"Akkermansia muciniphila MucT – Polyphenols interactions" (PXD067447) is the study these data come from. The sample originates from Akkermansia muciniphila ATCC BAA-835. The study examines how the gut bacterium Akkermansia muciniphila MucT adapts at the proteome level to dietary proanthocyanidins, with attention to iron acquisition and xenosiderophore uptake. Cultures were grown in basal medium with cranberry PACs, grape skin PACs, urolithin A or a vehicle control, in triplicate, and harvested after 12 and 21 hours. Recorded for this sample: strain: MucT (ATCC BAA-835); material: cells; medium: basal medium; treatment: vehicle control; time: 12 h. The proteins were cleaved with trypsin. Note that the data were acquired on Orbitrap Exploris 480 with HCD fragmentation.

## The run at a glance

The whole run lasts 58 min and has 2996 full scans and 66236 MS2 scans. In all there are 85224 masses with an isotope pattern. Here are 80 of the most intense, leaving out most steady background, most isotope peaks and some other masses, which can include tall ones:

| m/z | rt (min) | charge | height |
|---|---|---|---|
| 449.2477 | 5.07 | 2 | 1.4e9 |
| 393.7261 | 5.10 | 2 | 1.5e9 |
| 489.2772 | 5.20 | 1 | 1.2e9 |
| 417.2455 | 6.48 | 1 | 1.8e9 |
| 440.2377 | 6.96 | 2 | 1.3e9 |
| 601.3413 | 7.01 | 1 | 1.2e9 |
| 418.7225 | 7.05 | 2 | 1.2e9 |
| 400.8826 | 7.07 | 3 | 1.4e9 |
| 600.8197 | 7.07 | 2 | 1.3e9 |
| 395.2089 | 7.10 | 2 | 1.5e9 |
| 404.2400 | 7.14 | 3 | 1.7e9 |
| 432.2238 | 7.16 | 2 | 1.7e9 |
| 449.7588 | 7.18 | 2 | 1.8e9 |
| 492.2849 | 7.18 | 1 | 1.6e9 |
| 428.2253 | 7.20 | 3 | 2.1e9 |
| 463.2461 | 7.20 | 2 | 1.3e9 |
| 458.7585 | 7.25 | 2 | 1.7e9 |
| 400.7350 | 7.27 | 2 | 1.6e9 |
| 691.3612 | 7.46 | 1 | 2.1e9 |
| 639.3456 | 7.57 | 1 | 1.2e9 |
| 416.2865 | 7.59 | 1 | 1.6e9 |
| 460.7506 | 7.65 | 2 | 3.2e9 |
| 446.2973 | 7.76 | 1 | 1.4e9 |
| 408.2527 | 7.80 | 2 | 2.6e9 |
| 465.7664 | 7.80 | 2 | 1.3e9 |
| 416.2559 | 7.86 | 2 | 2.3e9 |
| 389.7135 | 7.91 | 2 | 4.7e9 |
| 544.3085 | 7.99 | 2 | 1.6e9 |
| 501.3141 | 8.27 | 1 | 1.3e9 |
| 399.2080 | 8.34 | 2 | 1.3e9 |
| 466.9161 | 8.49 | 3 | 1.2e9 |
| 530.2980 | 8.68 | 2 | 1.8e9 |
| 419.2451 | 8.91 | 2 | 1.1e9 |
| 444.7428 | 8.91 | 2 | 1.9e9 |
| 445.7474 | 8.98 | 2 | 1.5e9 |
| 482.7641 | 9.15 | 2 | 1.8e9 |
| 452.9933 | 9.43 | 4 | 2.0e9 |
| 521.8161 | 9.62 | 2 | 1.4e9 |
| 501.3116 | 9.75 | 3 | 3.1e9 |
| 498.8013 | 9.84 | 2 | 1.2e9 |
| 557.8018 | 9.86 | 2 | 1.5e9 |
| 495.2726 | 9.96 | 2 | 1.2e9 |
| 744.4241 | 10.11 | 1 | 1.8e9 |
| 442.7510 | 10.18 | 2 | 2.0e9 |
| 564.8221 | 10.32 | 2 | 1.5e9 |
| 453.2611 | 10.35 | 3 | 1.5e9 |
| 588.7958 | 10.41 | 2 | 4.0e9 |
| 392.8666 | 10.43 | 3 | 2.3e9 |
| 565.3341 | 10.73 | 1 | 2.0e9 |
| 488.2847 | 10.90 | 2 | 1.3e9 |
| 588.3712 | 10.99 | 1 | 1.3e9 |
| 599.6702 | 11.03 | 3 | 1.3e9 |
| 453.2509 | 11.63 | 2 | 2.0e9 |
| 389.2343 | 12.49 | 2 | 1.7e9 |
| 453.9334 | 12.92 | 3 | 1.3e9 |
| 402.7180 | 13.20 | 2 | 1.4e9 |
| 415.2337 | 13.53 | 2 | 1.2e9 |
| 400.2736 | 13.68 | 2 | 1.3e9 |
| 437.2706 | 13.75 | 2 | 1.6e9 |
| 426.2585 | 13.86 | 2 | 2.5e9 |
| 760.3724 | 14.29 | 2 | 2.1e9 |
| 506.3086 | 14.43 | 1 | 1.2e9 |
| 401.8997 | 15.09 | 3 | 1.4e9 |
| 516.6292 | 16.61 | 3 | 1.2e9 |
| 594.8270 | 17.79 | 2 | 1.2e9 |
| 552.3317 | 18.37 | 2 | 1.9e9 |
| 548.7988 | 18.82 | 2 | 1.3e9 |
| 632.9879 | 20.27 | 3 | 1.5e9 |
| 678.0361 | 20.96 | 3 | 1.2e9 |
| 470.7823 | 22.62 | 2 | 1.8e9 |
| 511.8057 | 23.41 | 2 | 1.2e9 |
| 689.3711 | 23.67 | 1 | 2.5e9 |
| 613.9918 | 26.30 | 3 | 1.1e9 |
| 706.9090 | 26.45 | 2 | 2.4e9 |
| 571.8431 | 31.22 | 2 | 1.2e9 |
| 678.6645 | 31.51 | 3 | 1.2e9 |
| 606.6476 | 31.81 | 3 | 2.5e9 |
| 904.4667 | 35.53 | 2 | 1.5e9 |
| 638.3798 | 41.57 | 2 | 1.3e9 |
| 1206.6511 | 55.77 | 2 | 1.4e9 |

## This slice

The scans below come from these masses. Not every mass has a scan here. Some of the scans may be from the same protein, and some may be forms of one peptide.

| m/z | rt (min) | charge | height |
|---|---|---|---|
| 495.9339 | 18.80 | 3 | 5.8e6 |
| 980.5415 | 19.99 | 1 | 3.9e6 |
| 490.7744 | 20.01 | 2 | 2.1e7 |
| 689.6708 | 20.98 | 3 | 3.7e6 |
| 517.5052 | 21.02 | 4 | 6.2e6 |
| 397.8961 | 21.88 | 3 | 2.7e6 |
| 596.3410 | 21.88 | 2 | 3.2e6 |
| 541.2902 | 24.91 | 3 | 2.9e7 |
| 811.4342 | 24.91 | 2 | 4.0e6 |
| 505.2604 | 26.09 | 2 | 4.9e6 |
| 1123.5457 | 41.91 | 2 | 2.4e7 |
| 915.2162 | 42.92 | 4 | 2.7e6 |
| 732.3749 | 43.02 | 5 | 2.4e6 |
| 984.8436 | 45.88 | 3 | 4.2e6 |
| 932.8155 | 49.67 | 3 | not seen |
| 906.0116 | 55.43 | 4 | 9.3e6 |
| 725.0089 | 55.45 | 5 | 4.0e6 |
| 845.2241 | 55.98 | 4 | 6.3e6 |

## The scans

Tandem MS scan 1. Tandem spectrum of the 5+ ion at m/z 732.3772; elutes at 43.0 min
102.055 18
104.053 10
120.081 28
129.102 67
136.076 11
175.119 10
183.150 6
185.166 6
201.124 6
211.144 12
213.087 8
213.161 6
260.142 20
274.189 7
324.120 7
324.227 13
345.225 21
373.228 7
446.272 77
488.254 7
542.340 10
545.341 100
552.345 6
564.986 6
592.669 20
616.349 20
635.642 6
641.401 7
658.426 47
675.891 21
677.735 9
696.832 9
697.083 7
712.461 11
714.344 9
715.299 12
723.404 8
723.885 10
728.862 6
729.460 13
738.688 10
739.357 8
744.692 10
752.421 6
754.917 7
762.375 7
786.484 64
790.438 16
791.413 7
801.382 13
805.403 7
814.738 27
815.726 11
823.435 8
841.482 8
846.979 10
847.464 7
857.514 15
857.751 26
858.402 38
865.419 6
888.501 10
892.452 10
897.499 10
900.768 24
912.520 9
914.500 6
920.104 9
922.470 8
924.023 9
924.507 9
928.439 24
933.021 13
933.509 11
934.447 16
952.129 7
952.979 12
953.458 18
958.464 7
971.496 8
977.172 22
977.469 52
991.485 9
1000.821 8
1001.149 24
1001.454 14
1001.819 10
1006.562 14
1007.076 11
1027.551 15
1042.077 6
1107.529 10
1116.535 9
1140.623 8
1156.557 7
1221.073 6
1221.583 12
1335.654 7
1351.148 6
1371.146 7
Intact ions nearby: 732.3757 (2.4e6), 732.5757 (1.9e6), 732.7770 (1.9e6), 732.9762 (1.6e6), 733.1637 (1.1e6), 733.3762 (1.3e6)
Candidate peptides:
1. MKLDYVDIFYAHRHDPETPLEETAGALVTAVR [very strong]
Ions assigned:
- 545.341: y5
- 446.272: y4
- 786.484: y8
- 658.426: y6
- 120.081: imm F
- 814.738: b20 3+
- 857.751: b21 3+
- 900.768: b22 3+
- 1001.149: b26 3+ iso1
- 345.225: y3
- 260.142: b2
- 102.055: imm E
- 934.447: b23 3+
- 857.514: y9
- 729.460: y7
- 211.144: int PL
- 136.076: imm Y
- 1107.529: b18-H2O 2+
- 744.692: b18 3+
- 104.053: imm M
- 175.119: y1
- 1116.535: b18 2+
- 213.087: int DP
- 1000.821: b26 3+
- 274.189: y2
- 488.254: b4
- 373.228: b3
- 641.401: y6-NH3
- 1156.557: b19-NH3 2+
- 183.150: int PL-CO
- 185.166: int LV-CO
- 865.419: b7
- 635.642: b15 3+
- 201.124: int VT
- 213.161: int LV

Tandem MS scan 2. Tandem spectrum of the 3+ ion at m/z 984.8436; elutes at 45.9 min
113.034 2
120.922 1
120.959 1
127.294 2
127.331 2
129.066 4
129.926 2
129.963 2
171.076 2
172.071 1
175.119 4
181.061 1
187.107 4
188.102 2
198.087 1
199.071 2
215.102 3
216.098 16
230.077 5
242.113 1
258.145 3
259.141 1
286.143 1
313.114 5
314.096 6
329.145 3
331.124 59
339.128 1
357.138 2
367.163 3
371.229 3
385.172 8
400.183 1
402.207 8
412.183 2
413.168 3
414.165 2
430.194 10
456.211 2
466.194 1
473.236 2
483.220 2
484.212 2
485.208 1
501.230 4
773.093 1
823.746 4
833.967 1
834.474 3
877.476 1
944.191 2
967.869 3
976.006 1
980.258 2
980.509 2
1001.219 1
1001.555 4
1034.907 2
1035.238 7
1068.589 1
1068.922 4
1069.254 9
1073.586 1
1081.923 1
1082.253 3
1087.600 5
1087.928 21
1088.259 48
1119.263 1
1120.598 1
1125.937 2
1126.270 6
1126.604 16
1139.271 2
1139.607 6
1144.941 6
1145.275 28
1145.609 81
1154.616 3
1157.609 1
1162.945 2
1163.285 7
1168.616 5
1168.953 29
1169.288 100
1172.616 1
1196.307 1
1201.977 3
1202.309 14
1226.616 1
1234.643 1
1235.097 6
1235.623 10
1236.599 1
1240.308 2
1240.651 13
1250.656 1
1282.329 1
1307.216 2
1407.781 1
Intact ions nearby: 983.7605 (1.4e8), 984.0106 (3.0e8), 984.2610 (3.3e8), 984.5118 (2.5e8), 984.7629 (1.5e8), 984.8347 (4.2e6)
Candidate peptides:
1. SGLLLPPVSLGLWHNFGAADDFENARR [weak]
Ions assigned:
- 1145.609: b22-H2O 2+
- 1235.097: y22 2+
- 175.119: y1
- 258.145: b3
- 371.229: b4
- 1226.616: y22-NH3 2+

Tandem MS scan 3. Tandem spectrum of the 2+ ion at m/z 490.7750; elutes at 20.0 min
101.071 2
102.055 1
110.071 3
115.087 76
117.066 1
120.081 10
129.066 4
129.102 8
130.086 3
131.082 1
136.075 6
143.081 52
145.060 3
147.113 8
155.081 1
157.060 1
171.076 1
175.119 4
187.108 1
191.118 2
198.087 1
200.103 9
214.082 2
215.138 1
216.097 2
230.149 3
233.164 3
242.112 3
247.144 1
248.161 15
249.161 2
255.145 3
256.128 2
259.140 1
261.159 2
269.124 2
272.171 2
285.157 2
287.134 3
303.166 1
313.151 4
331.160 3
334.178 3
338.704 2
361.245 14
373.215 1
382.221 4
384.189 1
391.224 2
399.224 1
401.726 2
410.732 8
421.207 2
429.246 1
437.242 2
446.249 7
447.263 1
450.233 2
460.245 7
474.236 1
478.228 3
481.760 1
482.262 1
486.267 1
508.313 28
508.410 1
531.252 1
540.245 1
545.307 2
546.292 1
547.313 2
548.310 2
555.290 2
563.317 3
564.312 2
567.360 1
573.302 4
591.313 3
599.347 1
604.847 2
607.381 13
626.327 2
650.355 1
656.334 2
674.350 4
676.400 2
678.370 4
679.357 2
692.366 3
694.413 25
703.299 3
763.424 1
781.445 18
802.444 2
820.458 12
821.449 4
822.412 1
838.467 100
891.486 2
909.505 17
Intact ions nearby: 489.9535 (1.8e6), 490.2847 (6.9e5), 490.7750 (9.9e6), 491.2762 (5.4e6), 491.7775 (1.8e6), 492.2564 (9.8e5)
Candidate peptides:
1. AAGSSVFLTK [very strong]
Ions assigned:
- 838.467: y8
- 115.087: a2
- 143.081: b2
- 508.313: y4
- 694.413: y6
- 781.445: y7
- 909.505: y9
- 248.161: y2
- 361.245: y3
- 607.381: y5
- 820.458: y8-H2O
- 120.081: imm F
- 200.103: b3
- 147.113: y1
- 129.102: y1-H2O
- 410.732: y8-H2O 2+
- 446.249: y9-H2O 2+
- 382.221: y7-H2O 2+
- 129.066: int AG
- 230.149: y2-H2O
- 334.178: int SVF
- 331.160: int GSSV
- 145.060: int GS
- 130.086: y1-NH3
- 287.134: b4
- 233.164: int FL-CO
- 391.224: y7 2+
- 216.097: int AGS
- 676.400: y6-H2O
- 891.486: y9-H2O
- 261.159: int FL
- 421.207: int SSVF
- 101.071: int AG-CO
- 338.704: y6-H2O 2+
- 269.124: b4-H2O
- 247.144: int VF
- 482.262: prec-NH3 2+
- 198.087: int AGS-H2O
- 215.138: int LT
- 117.066: int GS-CO
- 447.263: int SVFL
- 187.108: int SV
- 259.140: a4

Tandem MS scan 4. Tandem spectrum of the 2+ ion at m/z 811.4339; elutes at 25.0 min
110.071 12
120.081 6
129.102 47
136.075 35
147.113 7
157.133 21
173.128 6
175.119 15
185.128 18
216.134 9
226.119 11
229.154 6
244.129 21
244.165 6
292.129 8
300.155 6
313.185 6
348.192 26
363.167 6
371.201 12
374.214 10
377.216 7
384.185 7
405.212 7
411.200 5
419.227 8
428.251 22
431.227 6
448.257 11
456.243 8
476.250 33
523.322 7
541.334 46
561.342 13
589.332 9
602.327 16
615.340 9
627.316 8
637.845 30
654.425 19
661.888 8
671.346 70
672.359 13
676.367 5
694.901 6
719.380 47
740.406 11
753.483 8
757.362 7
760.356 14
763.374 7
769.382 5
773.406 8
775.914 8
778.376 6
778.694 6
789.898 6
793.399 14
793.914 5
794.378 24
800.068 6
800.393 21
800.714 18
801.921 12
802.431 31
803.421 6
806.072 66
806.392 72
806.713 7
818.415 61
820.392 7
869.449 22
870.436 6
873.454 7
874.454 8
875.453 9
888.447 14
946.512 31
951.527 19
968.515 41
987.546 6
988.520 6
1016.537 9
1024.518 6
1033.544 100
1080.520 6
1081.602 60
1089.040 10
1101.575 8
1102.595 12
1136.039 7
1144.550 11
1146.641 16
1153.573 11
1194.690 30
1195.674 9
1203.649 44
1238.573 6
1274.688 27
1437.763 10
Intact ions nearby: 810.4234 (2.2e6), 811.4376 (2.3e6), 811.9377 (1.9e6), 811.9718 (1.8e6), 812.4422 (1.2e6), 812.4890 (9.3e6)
Candidate peptides:
1. ALYAGISKFPAEQAR [strong]
Ions assigned:
- 1033.544: y9
- 671.346: y6
- 818.415: y7
- 719.380: y13 2+
- 1203.649: y11
- 136.075: imm Y
- 476.250: b5
- 802.431: prec-H2O 2+
- 946.512: y8
- 637.845: y12 2+
- 1274.688: y12
- 348.192: b3
- 157.133: a2
- 800.393: y7-H2O
- 951.527: b9
- 185.128: b2
- 602.327: y11 2+
- 1146.641: y10
- 175.119: y1
- 561.342: a6
- 1102.595: b11-NH3
- 448.257: a5
- 374.214: y3
- 1437.763: y13
- 589.332: b6
- 216.134: int SK
- 419.227: b4
- 292.129: int YAG
- 775.914: y14 2+
- 405.212: int LYAG
- 120.081: imm F
- 676.367: b7
Likely also present: LADKIIVELNAAHSK [z=2] - y1 147.113, b3 300.155, y3 371.201, b4 428.251, b5 541.334, y6 627.316, y7 740.406, b7 753.483, y8 869.449, y9 968.515, y10 1081.602, y11 1194.690

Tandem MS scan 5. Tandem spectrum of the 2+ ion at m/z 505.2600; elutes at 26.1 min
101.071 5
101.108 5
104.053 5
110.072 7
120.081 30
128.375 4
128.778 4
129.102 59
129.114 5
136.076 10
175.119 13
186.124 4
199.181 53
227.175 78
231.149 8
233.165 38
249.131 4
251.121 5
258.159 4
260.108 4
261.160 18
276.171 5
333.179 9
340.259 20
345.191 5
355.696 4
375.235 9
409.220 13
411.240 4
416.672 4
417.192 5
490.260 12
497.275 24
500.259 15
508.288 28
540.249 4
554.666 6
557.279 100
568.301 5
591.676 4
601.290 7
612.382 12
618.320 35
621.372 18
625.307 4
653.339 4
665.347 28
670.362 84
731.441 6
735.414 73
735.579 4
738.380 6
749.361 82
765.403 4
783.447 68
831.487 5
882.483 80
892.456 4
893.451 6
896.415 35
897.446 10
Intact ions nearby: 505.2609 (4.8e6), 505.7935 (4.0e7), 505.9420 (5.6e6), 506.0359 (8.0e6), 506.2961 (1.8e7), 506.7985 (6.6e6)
Candidate peptides:
1. IFMQDLSR [very strong]
Ions assigned:
- 749.361: y6
- 233.165: a2
- 618.320: y5
- 120.081: imm F
- 261.160: b2
- 175.119: y1
- 490.260: y4
- 375.235: y3
- 601.290: y5-NH3
- 104.053: imm M
- 129.114: imm R
- 101.071: imm Q
Likely also present: ILILGGGPNR [z=2] - b2 227.175, b3 340.259, y5 500.259, y6 557.279, y7 670.362, y8 783.447

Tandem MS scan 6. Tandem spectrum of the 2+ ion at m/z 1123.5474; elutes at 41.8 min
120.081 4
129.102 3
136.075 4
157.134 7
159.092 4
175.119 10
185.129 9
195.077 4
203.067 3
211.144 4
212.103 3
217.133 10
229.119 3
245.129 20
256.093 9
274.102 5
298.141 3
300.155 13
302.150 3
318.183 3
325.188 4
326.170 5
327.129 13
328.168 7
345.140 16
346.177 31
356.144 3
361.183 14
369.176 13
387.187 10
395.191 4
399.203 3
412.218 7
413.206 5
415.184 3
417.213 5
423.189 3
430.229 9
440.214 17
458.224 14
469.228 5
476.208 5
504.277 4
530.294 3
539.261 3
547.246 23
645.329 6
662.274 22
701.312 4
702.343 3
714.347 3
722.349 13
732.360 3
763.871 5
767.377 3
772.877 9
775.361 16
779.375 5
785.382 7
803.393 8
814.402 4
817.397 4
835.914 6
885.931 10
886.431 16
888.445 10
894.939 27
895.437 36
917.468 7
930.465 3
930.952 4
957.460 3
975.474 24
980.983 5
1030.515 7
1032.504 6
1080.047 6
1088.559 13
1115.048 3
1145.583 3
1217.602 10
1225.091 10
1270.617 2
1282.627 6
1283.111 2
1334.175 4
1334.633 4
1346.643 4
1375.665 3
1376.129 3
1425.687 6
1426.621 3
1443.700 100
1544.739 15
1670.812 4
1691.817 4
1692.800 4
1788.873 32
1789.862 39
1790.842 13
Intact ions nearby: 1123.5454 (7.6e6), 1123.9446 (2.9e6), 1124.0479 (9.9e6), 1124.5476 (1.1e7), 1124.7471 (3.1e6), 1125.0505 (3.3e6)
Candidate peptides:
1. ALDSAPFTPEELSLIDADADR [very strong]
Ions assigned:
- 1443.700: y13
- 1789.862: y16 iso1
- 895.437: y16 2+ iso1
- 1788.873: y16
- 346.177: int PFT
- 894.939: y16 2+
- 975.474: y9
- 547.246: y5
- 662.274: y6
- 245.129: int PF
- 440.214: b5-H2O
- 775.361: y7
- 886.431: y16-NH3 2+
- 1544.739: y14
- 458.224: b5
- 361.183: y3
- 369.176: b4-H2O
- 1088.559: y10
- 300.155: b3
- 722.349: y13 2+
- 885.931: y16-H2O 2+
- 217.133: int PF-CO
- 175.119: y1
- 387.187: b4
- 1217.602: y11
- 888.445: y8
- 256.093: int DSA-H2O
- 772.877: y14 2+
- 185.129: b2
- 430.229: a5
- 803.393: b8
- 157.134: a2
- 785.382: b8-H2O
- 328.168: int PFT-H2O
- 1425.687: y13-H2O
- 476.208: y4
- 417.213: int APFT
- 763.871: y14-H2O 2+
- 274.102: int DSA
- 469.228: int PEEL
- 120.081: imm F
- 1691.817: y15
- 1346.643: y12
- 701.312: int PFTPEE
- 702.343: b7
- 930.465: y17 2+
- 356.144: int PEE
- 957.460: y9-H2O
- 415.184: int IDAD
- 203.067: int DS
- 229.119: int LD

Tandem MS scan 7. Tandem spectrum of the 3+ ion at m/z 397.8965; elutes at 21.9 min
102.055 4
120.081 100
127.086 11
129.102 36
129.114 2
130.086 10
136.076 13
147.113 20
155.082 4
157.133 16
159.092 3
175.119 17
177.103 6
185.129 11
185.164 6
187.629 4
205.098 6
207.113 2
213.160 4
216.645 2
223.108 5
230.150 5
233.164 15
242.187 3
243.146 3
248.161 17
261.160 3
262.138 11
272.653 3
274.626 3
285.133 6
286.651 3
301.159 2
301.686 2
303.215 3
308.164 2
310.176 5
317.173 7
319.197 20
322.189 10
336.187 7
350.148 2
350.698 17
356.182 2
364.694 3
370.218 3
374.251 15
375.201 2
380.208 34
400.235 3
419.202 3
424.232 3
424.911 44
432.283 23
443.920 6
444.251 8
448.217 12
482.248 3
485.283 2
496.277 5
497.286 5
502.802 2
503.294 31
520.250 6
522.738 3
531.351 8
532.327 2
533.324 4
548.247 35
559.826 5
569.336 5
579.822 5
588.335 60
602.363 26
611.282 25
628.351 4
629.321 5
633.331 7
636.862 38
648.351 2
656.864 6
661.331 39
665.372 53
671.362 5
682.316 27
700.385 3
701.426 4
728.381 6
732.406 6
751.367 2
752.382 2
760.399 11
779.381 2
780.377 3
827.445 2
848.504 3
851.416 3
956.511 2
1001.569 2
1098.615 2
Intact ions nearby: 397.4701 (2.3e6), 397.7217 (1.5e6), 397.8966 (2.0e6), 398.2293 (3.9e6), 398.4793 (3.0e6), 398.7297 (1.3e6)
Candidate peptides:
1. FRDELVIATK [very strong]
Ions assigned:
- 120.081: imm F
- 661.331: b5
- 129.102: y1-H2O
- 548.247: b4
- 432.283: y4
- 147.113: y1
- 319.197: y3
- 248.161: y2
- 760.399: b6
- 130.086: y1-NH3
- 531.351: y5
- 520.250: a4
- 732.406: a6
- 230.150: y2-H2O
- 102.055: imm E
- 419.202: b3
- 274.626: b4 2+
- 216.645: y4 2+
- 129.114: imm R

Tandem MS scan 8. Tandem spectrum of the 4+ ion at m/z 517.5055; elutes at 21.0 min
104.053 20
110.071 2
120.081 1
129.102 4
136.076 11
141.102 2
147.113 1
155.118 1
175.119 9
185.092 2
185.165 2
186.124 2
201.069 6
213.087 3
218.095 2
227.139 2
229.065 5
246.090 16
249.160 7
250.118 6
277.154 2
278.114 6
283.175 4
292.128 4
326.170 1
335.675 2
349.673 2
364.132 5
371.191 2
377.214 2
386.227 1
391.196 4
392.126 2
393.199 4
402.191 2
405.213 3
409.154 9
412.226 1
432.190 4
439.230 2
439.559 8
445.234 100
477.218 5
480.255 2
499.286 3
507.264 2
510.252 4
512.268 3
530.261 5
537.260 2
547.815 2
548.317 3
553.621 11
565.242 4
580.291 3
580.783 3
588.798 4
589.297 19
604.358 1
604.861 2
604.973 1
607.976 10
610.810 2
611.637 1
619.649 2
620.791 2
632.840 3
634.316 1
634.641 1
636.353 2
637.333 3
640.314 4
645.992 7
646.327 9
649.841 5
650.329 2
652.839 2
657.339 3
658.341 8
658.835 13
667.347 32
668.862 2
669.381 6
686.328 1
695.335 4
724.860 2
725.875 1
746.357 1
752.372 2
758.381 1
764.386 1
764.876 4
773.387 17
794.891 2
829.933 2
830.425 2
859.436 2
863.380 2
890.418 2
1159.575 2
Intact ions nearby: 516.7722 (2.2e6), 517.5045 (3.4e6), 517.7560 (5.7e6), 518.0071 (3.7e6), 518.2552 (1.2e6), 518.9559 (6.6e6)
Candidate peptides:
1. MNYLPDPGRYSHAAYRR [very strong]
Ions assigned:
- 445.234: y11 3+
- 667.347: y11 2+
- 104.053: imm M
- 773.387: y13 2+
- 246.090: b2
- 658.835: y11-NH3 2+
- 136.076: imm Y
- 553.621: y14 3+
- 607.976: y15 3+
- 175.119: y1
- 409.154: b3
- 646.327: y16 3+ iso1
- 658.341: y11-H2O 2+
- 249.160: int YL-CO
- 645.992: y16 3+
- 278.114: int NY
- 250.118: int NY-CO
- 229.065: b2-NH3
- 391.196: int NYL
- 764.876: y13-NH3 2+
- 213.087: int PD
- 110.071: imm H
- 724.860: y12 2+
- 185.092: int PD-CO
- 829.933: y14 2+
- 636.353: y5
- 218.095: a2
- 277.154: int YL
- 392.126: b3-NH3
- 686.328: int PDPGRY
- 764.386: y13-H2O 2+
- 326.170: int LPD

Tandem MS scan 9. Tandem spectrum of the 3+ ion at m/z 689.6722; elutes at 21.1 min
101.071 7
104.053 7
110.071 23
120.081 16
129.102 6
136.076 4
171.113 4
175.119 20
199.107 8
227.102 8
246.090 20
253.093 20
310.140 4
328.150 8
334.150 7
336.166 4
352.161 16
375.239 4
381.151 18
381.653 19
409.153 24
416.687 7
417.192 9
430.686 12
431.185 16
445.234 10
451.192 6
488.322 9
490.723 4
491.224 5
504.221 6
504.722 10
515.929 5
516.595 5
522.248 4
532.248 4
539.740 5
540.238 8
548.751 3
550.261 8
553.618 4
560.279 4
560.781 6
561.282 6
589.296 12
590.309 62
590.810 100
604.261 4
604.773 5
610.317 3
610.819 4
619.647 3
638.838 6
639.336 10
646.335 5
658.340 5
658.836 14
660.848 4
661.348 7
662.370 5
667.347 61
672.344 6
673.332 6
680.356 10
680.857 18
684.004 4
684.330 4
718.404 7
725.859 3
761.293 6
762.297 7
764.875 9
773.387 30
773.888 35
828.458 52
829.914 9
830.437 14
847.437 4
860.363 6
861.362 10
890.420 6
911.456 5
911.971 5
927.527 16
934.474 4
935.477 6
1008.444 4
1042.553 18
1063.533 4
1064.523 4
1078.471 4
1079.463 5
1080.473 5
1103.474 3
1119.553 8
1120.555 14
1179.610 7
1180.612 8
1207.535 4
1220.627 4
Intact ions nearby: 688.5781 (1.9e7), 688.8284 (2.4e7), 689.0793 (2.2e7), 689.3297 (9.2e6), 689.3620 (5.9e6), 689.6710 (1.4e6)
Same neutral mass as scan 8, in a different charge state and at about the same time. The peaks in common include scan 8's b2, b3, y1, y11 2+, y13 2+ and y14 3+.
Candidate peptides:
1. MNYLPDPGRYSHAAYRR [strong]
Ions assigned:
- 590.309: y9 2+
- 667.347: y11 2+
- 773.888: y13 2+ iso1
- 773.387: y13 2+
- 409.153: b3
- 110.071: imm H
- 175.119: y1
- 246.090: b2
- 658.836: y11-NH3 2+
- 764.875: y13-NH3 2+
- 1180.612: y9 iso1
- 104.053: imm M
- 1179.610: y9
- 504.221: b4-H2O
- 658.340: y11-H2O 2+
- 911.456: y15 2+
- 310.140: int PDP
- 553.618: y14 3+
- 136.076: imm Y
Likely also present: TPHDVPQDILSR [z=2] - b2 199.107, b3 336.166, b4 451.192, y4 488.322, b5 550.261, y7 828.458, y8 927.527, y9 1042.553

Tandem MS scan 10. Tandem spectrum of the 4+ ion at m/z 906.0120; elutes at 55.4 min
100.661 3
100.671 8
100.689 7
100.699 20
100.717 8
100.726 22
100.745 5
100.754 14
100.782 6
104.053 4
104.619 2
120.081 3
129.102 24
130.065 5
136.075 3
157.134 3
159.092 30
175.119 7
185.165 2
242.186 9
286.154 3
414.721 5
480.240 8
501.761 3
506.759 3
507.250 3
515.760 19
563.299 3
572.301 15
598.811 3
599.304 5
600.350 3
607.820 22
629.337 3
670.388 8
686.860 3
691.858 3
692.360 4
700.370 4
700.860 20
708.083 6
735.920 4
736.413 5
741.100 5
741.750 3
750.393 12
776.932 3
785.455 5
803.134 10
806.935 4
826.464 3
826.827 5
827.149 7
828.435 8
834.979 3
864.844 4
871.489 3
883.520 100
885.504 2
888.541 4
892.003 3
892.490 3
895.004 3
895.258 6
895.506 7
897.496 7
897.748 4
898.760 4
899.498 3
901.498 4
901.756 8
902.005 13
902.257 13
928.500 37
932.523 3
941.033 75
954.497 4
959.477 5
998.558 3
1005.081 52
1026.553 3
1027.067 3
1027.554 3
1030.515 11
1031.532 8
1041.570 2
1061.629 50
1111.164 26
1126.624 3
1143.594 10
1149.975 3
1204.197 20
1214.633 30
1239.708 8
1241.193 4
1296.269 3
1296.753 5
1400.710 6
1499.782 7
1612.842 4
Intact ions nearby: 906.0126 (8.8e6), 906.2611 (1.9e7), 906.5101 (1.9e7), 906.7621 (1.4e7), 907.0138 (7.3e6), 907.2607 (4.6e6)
Candidate peptides:
1. SRGQSLAQMALAWVLKDPVVTTALIGASRPSQIR [very strong]
Ions assigned:
- 883.520: y17 2+
- 941.033: y18 2+
- 1005.081: y19 2+
- 1061.629: y20 2+
- 928.500: b17 2+
- 1214.633: b12
- 159.092: imm W
- 1111.164: y21 2+
- 607.820: b12 2+
- 700.860: b13 2+
- 1204.197: y22 2+
- 515.760: b10 2+
- 572.301: b11 2+
- 902.257: prec-NH3 4+ iso2
- 902.005: prec-NH3 4+ iso1
- 750.393: b14 2+
- 1030.515: b10
- 803.134: y22 3+
- 1143.594: b11
- 242.186: int LK
- 1239.708: y23 2+
- 670.388: y19 3+
- 828.435: b8
- 901.756: prec-NH3 4+
- 480.240: b9 2+
- 175.119: y1
- 1499.782: b14
- 897.496: y8-NH3
- 1400.710: b13
- 708.083: y20 3+
- 959.477: b9
- 785.455: y15 2+
- 599.304: b12-NH3 2+
- 414.721: b8 2+
- 741.100: y21 3+
- 735.920: y14 2+
- 901.498: prec-H2O 4+
- 700.370: b7
- 104.053: imm M
- 806.935: b15 2+
- 692.360: b13-H2O 2+ iso1
- 563.299: b11-H2O 2+
- 1296.269: y24 2+
- 1126.624: b21 2+
- 598.811: b12-H2O 2+
- 600.350: y5
- 629.337: b6
- 507.250: b10-NH3 2+
- 506.759: b10-H2O 2+
- 932.523: y18-NH3 2+
- 1026.553: b19 2+
- 691.858: b13-H2O 2+
- 826.464: y7-NH3
- 286.154: int WV

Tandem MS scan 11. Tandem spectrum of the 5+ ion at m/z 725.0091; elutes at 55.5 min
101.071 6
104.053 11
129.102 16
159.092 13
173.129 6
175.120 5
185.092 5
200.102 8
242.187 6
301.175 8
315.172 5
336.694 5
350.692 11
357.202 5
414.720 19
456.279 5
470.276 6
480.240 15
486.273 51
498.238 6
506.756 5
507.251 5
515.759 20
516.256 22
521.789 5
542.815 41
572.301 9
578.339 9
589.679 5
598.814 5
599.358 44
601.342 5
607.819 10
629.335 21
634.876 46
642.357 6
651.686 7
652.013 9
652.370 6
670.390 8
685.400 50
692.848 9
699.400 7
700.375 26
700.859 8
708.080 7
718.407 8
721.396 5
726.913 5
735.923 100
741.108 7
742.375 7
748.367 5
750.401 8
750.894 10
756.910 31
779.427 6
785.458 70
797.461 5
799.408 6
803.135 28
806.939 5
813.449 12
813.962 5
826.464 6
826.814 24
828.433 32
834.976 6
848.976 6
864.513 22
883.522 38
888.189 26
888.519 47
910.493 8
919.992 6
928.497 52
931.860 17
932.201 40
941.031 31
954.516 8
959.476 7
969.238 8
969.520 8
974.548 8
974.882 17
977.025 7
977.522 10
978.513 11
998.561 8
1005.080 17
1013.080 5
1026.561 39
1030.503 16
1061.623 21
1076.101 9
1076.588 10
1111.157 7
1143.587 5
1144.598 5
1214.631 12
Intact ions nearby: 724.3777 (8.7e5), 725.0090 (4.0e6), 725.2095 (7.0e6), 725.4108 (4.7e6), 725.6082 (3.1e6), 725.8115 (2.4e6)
Same neutral mass as scan 10, at another charge and at about the same time. The peaks in common include scan 10's y18 2+, y19 2+, y19 3+, y20 2+, y20 3+, y21 2+, y21 3+ and y22 3+.
Candidate peptides:
1. SRGQSLAQMALAWVLKDPVVTTALIGASRPSQIR [very strong]
Ions assigned:
- 735.923: y14 2+
- 785.458: y15 2+
- 928.497: b17 2+
- 486.273: y9 2+
- 685.400: y13 2+
- 888.519: y25 3+ iso1
- 634.876: y12 2+
- 599.358: y11 2+
- 542.815: y10 2+
- 932.201: y26 3+ iso1
- 1026.561: b19 2+
- 883.522: y17 2+
- 828.433: b8
- 941.031: y18 2+
- 803.135: y22 3+
- 888.189: y25 3+
- 700.375: b7
- 826.814: y23 3+
- 864.513: y24 3+
- 516.256: b5
- 629.335: b6
- 1061.623: y20 2+
- 515.759: b10 2+
- 414.720: b8 2+
- 1005.080: y19 2+
- 931.860: y26 3+
- 974.882: y27 3+ iso1
- 1030.503: b10
- 480.240: b9 2+
- 159.092: imm W
- 1214.631: b12
- 350.692: b7 2+
- 104.053: imm M
- 977.522: b18 2+ iso1
- 607.819: b12 2+
- 1076.101: b20 2+
- 572.301: b11 2+
- 670.390: y19 3+
- 974.548: y27 3+
- 750.401: b14 2+
- 200.102: int AQ
- 700.859: b13 2+
- 954.516: y9-NH3
- 959.476: b9
- 1111.157: y21 2+
- 651.686: b18 3+
- 708.080: y20 3+
- 977.025: b18 2+
- 741.108: y21 3+
- 470.276: int LAWV
- 919.992: b17-NH3 2+
- 101.071: imm Q
- 498.238: b5-H2O
- 242.187: int LK
- 826.464: y7-NH3
- 806.939: b15 2+
- 315.172: b6 2+
- 601.342: a6
- 598.814: b12-H2O 2+
- 506.756: b10-H2O 2+
- 721.396: prec-H2O 5+
- 175.120: y1
- 1144.598: b11 iso1
- 456.279: int VLKD
- 1143.587: b11
- 507.251: b10-NH3 2+
- 726.913: y14-H2O 2+
- 185.092: int PS

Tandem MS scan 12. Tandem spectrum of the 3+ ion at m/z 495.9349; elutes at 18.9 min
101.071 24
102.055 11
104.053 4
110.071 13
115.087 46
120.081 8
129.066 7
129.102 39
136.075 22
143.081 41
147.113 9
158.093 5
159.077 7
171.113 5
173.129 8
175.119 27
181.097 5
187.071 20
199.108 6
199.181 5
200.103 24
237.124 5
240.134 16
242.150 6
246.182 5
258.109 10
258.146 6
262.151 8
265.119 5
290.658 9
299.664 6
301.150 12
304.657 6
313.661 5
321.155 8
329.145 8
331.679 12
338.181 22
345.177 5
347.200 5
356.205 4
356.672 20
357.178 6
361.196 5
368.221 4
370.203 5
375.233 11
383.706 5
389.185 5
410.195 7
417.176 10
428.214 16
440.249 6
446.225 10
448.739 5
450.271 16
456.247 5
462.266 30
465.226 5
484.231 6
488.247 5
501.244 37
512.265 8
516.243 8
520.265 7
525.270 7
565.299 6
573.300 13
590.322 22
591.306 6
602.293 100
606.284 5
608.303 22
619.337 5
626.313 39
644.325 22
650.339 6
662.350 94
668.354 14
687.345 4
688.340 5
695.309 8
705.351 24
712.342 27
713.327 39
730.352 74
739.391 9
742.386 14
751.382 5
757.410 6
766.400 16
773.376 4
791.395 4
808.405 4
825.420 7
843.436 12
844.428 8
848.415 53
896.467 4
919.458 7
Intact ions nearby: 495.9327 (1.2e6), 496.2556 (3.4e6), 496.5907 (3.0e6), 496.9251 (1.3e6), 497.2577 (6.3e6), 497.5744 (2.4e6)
Candidate peptides:
1. KHMLASLDQSLSR [strong]
Ions assigned:
- 462.266: y4
- 175.119: y1
- 705.351: y6
- 101.071: imm Q
- 590.322: y5
- 668.354: b6
- 573.300: y5-NH3
- 110.071: imm H
- 375.233: y3
- 262.151: y2
- 650.339: b6-H2O
- 199.108: b3 2+
- 448.739: b8 2+
- 158.093: y1-NH3
- 687.345: y6-H2O
- 104.053: imm M
- 896.467: b8

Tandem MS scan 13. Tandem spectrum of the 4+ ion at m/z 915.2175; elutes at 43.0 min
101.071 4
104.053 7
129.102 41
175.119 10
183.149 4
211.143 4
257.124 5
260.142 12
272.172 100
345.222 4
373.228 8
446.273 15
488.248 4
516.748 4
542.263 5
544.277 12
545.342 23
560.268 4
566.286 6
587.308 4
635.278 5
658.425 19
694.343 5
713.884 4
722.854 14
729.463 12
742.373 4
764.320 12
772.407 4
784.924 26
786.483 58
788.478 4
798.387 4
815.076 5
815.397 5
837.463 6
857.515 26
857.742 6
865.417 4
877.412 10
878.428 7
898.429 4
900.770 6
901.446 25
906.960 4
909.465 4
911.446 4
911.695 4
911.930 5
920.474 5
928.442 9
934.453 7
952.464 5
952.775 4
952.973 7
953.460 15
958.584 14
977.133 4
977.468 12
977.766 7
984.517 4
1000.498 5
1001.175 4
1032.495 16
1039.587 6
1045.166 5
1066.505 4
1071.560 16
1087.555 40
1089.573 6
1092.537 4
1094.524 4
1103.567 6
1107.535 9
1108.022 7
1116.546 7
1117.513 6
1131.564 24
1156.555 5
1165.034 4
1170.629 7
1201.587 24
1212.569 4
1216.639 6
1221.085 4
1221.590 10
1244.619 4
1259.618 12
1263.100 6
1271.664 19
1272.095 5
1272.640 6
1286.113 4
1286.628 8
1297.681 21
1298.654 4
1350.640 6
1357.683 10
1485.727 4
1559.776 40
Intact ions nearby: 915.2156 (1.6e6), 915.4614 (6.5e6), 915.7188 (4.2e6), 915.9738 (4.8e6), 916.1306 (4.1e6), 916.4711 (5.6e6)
The same neutral mass as scan 1, at another charge and at about the same time. Recurring here: that scan's y1, y3, y4, y5, y6, y7, y8 and y9.
Candidate peptides:
1. MKLDYVDIFYAHRHDPETPLEETAGALVTAVR [very strong]
Ions assigned:
- 786.483: y8
- 857.515: y9
- 545.342: y5
- 658.425: y6
- 446.273: y4
- 958.584: y10
- 977.468: b25 3+ iso1
- 260.142: b2
- 729.463: y7
- 1221.590: b20 2+
- 175.119: y1
- 1107.535: b9-H2O
- 373.228: b3
- 104.053: imm M
- 1116.546: b18 2+
- 1108.022: b18-NH3 2+
- 934.453: b23 3+
- 952.973: b15 2+
- 900.770: b22 3+
- 857.742: b21 3+
- 1350.640: b22 2+
- 1216.639: y12
- 1156.555: b19-NH3 2+
- 977.133: b25 3+
- 1286.113: b21 2+
- 865.417: b7
- 345.222: y3
- 488.248: b4
- 1165.034: b19 2+
Likely also present: NALRVSMEMVQQGVNPLIEEEMAR [z=3] - y5 635.278, y6 764.320, y7 877.412, b9 1032.495, b10 1131.564, y10 1201.587, b11 1259.618, y12 1357.683, y13 1485.727

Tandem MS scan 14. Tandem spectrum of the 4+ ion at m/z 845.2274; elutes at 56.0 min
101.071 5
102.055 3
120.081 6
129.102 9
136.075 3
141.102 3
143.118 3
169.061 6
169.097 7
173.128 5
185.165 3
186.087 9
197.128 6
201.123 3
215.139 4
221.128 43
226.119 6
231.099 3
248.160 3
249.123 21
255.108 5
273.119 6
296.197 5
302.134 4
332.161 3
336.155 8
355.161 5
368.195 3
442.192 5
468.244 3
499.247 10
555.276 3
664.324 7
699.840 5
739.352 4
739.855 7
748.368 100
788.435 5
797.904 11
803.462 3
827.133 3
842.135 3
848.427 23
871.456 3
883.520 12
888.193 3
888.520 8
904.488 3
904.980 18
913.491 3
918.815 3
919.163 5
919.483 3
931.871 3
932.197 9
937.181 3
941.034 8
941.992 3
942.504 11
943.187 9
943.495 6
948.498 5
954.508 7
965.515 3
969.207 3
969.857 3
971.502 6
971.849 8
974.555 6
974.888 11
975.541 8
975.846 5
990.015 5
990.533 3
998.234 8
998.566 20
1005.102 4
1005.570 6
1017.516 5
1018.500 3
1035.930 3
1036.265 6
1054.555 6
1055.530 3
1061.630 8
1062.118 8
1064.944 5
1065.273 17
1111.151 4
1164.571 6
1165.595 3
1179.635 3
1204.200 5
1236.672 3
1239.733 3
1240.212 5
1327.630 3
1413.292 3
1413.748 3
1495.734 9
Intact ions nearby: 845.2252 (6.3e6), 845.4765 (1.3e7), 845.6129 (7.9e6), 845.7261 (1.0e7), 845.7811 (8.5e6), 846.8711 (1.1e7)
Relative to scan 11, this peptide measures about 243.13 Da lighter. Shared peaks include that scan's y17 2+, y18 2+, y20 2+, y21 2+, y25 3+, y26 3+ and y27 3+. Shifted by that mass, divided by the ion's charge: scan 11's b12 to 971.502 (b10 here), b19 2+ to 904.980 (b17 2+ here).
Candidate peptides:
1. GQSLAQMALAWVLKDPVVTTALIGASRPSQIR [strong]
Ions assigned:
- 998.566: y28 3+ iso1
- 904.980: b17 2+
- 1065.273: y30 3+ iso1
- 883.520: y17 2+
- 974.888: y27 3+ iso1
- 186.087: b2
- 932.197: y26 3+ iso1
- 888.520: y25 3+ iso1
- 1061.630: y20 2+
- 941.034: y18 2+
- 998.234: y28 3+
- 954.508: b18 2+
- 273.119: b3
- 1036.265: y29 3+ iso1
- 971.502: b10
- 974.555: y27 3+
- 169.061: b2-NH3
- 255.108: b3-H2O
- 1064.944: y30 3+
- 1204.200: y22 2+
- 101.071: imm Q
- 1111.151: y21 2+
- 931.871: y26 3+
- 1239.733: y23 2+
- 888.193: y25 3+
- 368.195: b4-H2O
- 1035.930: y29 3+

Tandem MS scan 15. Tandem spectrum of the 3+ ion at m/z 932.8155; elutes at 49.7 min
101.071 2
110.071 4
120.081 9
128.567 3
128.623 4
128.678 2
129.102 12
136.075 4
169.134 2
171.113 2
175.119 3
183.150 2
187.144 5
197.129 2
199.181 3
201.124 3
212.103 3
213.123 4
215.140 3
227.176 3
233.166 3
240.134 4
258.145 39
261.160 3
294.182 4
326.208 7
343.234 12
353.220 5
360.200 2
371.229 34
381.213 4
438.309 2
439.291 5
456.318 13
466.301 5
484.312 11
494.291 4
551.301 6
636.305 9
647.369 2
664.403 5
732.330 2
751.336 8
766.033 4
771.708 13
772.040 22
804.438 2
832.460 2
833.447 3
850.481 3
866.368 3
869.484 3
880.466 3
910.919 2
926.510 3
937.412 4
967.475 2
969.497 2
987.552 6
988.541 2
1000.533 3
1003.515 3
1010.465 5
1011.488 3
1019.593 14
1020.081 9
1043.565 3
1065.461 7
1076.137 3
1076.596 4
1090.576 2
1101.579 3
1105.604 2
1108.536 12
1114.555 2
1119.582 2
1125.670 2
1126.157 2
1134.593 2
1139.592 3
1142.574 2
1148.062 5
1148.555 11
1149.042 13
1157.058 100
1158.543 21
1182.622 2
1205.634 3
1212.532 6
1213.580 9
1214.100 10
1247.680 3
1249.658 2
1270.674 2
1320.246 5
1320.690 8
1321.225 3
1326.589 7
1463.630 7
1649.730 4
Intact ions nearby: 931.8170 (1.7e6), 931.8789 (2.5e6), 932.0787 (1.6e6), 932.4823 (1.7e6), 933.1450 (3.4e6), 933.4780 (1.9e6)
Candidate peptides:
1. SGLLLPPVSLGLWHNFGAADDFENAR [strong]
Ions assigned:
- 1157.058: y21 2+
- 258.145: b3
- 371.229: b4
- 456.318: a5
- 343.234: a4
- 1108.536: y20 2+
- 1148.555: y21-NH3 2+
- 484.312: b5
- 636.305: y5
- 1213.580: y22 2+
- 120.081: imm F
- 751.336: y6
- 1065.461: y10
- 1326.589: y12
- 1463.630: y13
- 1212.532: y11
- 353.220: b4-H2O
- 1010.465: y18 2+
- 1148.062: y21-H2O 2+
- 466.301: b5-H2O
- 110.071: imm H
- 240.134: b3-H2O
- 1649.730: y14
- 294.182: int PPV
- 937.412: y8
- 381.213: int PPVS
- 175.119: y1
- 199.181: int LL-CO
- 227.176: int LL
- 866.368: y7
- 201.124: int SL
- 197.129: int PV
- 169.134: int PV-CO
- 171.113: int GL
- 360.200: y3
- 732.330: y13 2+

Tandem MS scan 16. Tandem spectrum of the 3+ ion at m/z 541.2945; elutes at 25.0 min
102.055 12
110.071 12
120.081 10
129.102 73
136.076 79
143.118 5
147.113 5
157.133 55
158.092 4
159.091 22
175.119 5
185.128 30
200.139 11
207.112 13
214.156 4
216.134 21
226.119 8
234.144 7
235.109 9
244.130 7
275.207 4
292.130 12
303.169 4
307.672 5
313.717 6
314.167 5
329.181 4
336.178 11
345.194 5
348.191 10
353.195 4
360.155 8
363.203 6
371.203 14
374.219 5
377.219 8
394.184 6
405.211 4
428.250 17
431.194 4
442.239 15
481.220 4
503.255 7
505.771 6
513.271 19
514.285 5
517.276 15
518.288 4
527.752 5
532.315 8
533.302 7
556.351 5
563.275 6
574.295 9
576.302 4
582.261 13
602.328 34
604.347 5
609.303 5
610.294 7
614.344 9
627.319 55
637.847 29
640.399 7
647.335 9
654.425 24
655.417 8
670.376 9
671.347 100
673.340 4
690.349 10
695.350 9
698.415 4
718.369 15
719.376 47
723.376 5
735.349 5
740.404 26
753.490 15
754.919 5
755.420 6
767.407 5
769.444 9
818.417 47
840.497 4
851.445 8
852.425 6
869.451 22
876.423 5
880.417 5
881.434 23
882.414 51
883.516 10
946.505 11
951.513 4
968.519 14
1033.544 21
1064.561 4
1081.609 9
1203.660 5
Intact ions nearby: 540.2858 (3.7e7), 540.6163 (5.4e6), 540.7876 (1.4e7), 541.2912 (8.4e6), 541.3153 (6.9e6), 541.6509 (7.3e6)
Same neutral mass as scan 4, in a different charge state and at about the same time. The peaks in common include scan 4's y6, y7, y8, y9, y11, y11 2+, y12 2+ and y13 2+.
Candidate peptides:
1. ALYAGISKFPAEQAR [very strong]
Ions assigned:
- 671.347: y6
- 136.076: imm Y
- 157.133: a2
- 719.376: y13 2+
- 818.417: y7
- 602.328: y11 2+
- 185.128: b2
- 637.847: y12 2+
- 1033.544: y9
- 517.276: y9 2+
- 292.130: int YAG
- 102.055: imm E
- 946.505: y8
- 336.178: y6 2+
- 348.191: b3
- 120.081: imm F
- 574.295: y5
- 503.255: y4
- 363.203: int SKF
- 374.219: y3
- 175.119: y1
- 345.194: int SKF-H2O
- 1203.660: y11
- 767.407: y14-NH3 2+
- 158.092: y1-NH3
- 329.181: int AGIS
- 405.211: int LYAG
Likely also present: LADKIIVELNAAHSK [z=3] - y1 147.113, y2 234.144, y3 371.203, b4 428.250, y4 442.239, y6 627.319, y7 740.404, b7 753.490, y8 869.451, y9 968.519

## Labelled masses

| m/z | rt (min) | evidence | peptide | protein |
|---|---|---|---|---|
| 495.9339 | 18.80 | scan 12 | KHMLASLDQSLSR | Aldo/keto reductase (B2ULG1) |
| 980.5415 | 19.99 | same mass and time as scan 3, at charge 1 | AAGSSVFLTK | Aldo/keto reductase (B2ULG1) |
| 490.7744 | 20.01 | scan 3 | AAGSSVFLTK | Aldo/keto reductase (B2ULG1) |
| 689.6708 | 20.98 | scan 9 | MNYLPDPGRYSHAAYRR | Aldo/keto reductase (B2ULG1) |
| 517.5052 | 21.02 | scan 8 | MNYLPDPGRYSHAAYRR | Aldo/keto reductase (B2ULG1) |
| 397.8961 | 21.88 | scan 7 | FRDELVIATK | Aldo/keto reductase (B2ULG1) |
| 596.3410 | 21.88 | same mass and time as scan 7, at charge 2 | FRDELVIATK | Aldo/keto reductase (B2ULG1) |
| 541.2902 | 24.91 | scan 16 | ALYAGISKFPAEQAR | Aldo/keto reductase (B2ULG1) |
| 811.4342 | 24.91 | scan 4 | ALYAGISKFPAEQAR | Aldo/keto reductase (B2ULG1) |
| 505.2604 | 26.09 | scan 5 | IFMQDLSR | Aldo/keto reductase (B2ULG1) |
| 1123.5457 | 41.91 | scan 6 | ALDSAPFTPEELSLIDADADR | Aldo/keto reductase (B2ULG1) |
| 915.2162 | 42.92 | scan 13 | MKLDYVDIFYAHRHDPETPLEETAGALVTAVR | Aldo/keto reductase (B2ULG1) |
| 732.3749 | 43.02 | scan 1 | MKLDYVDIFYAHRHDPETPLEETAGALVTAVR | Aldo/keto reductase (B2ULG1) |
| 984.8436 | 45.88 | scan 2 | SGLLLPPVSLGLWHNFGAADDFENARR (uncertain) | Aldo/keto reductase (B2ULG1), if the peptide is right |
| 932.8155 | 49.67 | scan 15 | SGLLLPPVSLGLWHNFGAADDFENAR | Aldo/keto reductase (B2ULG1) |
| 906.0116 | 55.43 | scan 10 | SRGQSLAQMALAWVLKDPVVTTALIGASRPSQIR | Aldo/keto reductase (B2ULG1) |
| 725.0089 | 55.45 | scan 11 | SRGQSLAQMALAWVLKDPVVTTALIGASRPSQIR | Aldo/keto reductase (B2ULG1) |
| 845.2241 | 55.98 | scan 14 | GQSLAQMALAWVLKDPVVTTALIGASRPSQIR | Aldo/keto reductase (B2ULG1) |

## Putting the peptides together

- Scans 1, 3, 4, 5, 6, 7, 8, 9, 10, 11, 12, 13, 14, 15 and 16: 11 peptides of Aldo/keto reductase (Amuc_1527, B2ULG1). These scans cover residues 1-17, 21-46, 80-97, 114-158, 162-176, 243-252, 271-304 and 309-329 of its 329 residues. Scan 2 may belong here too.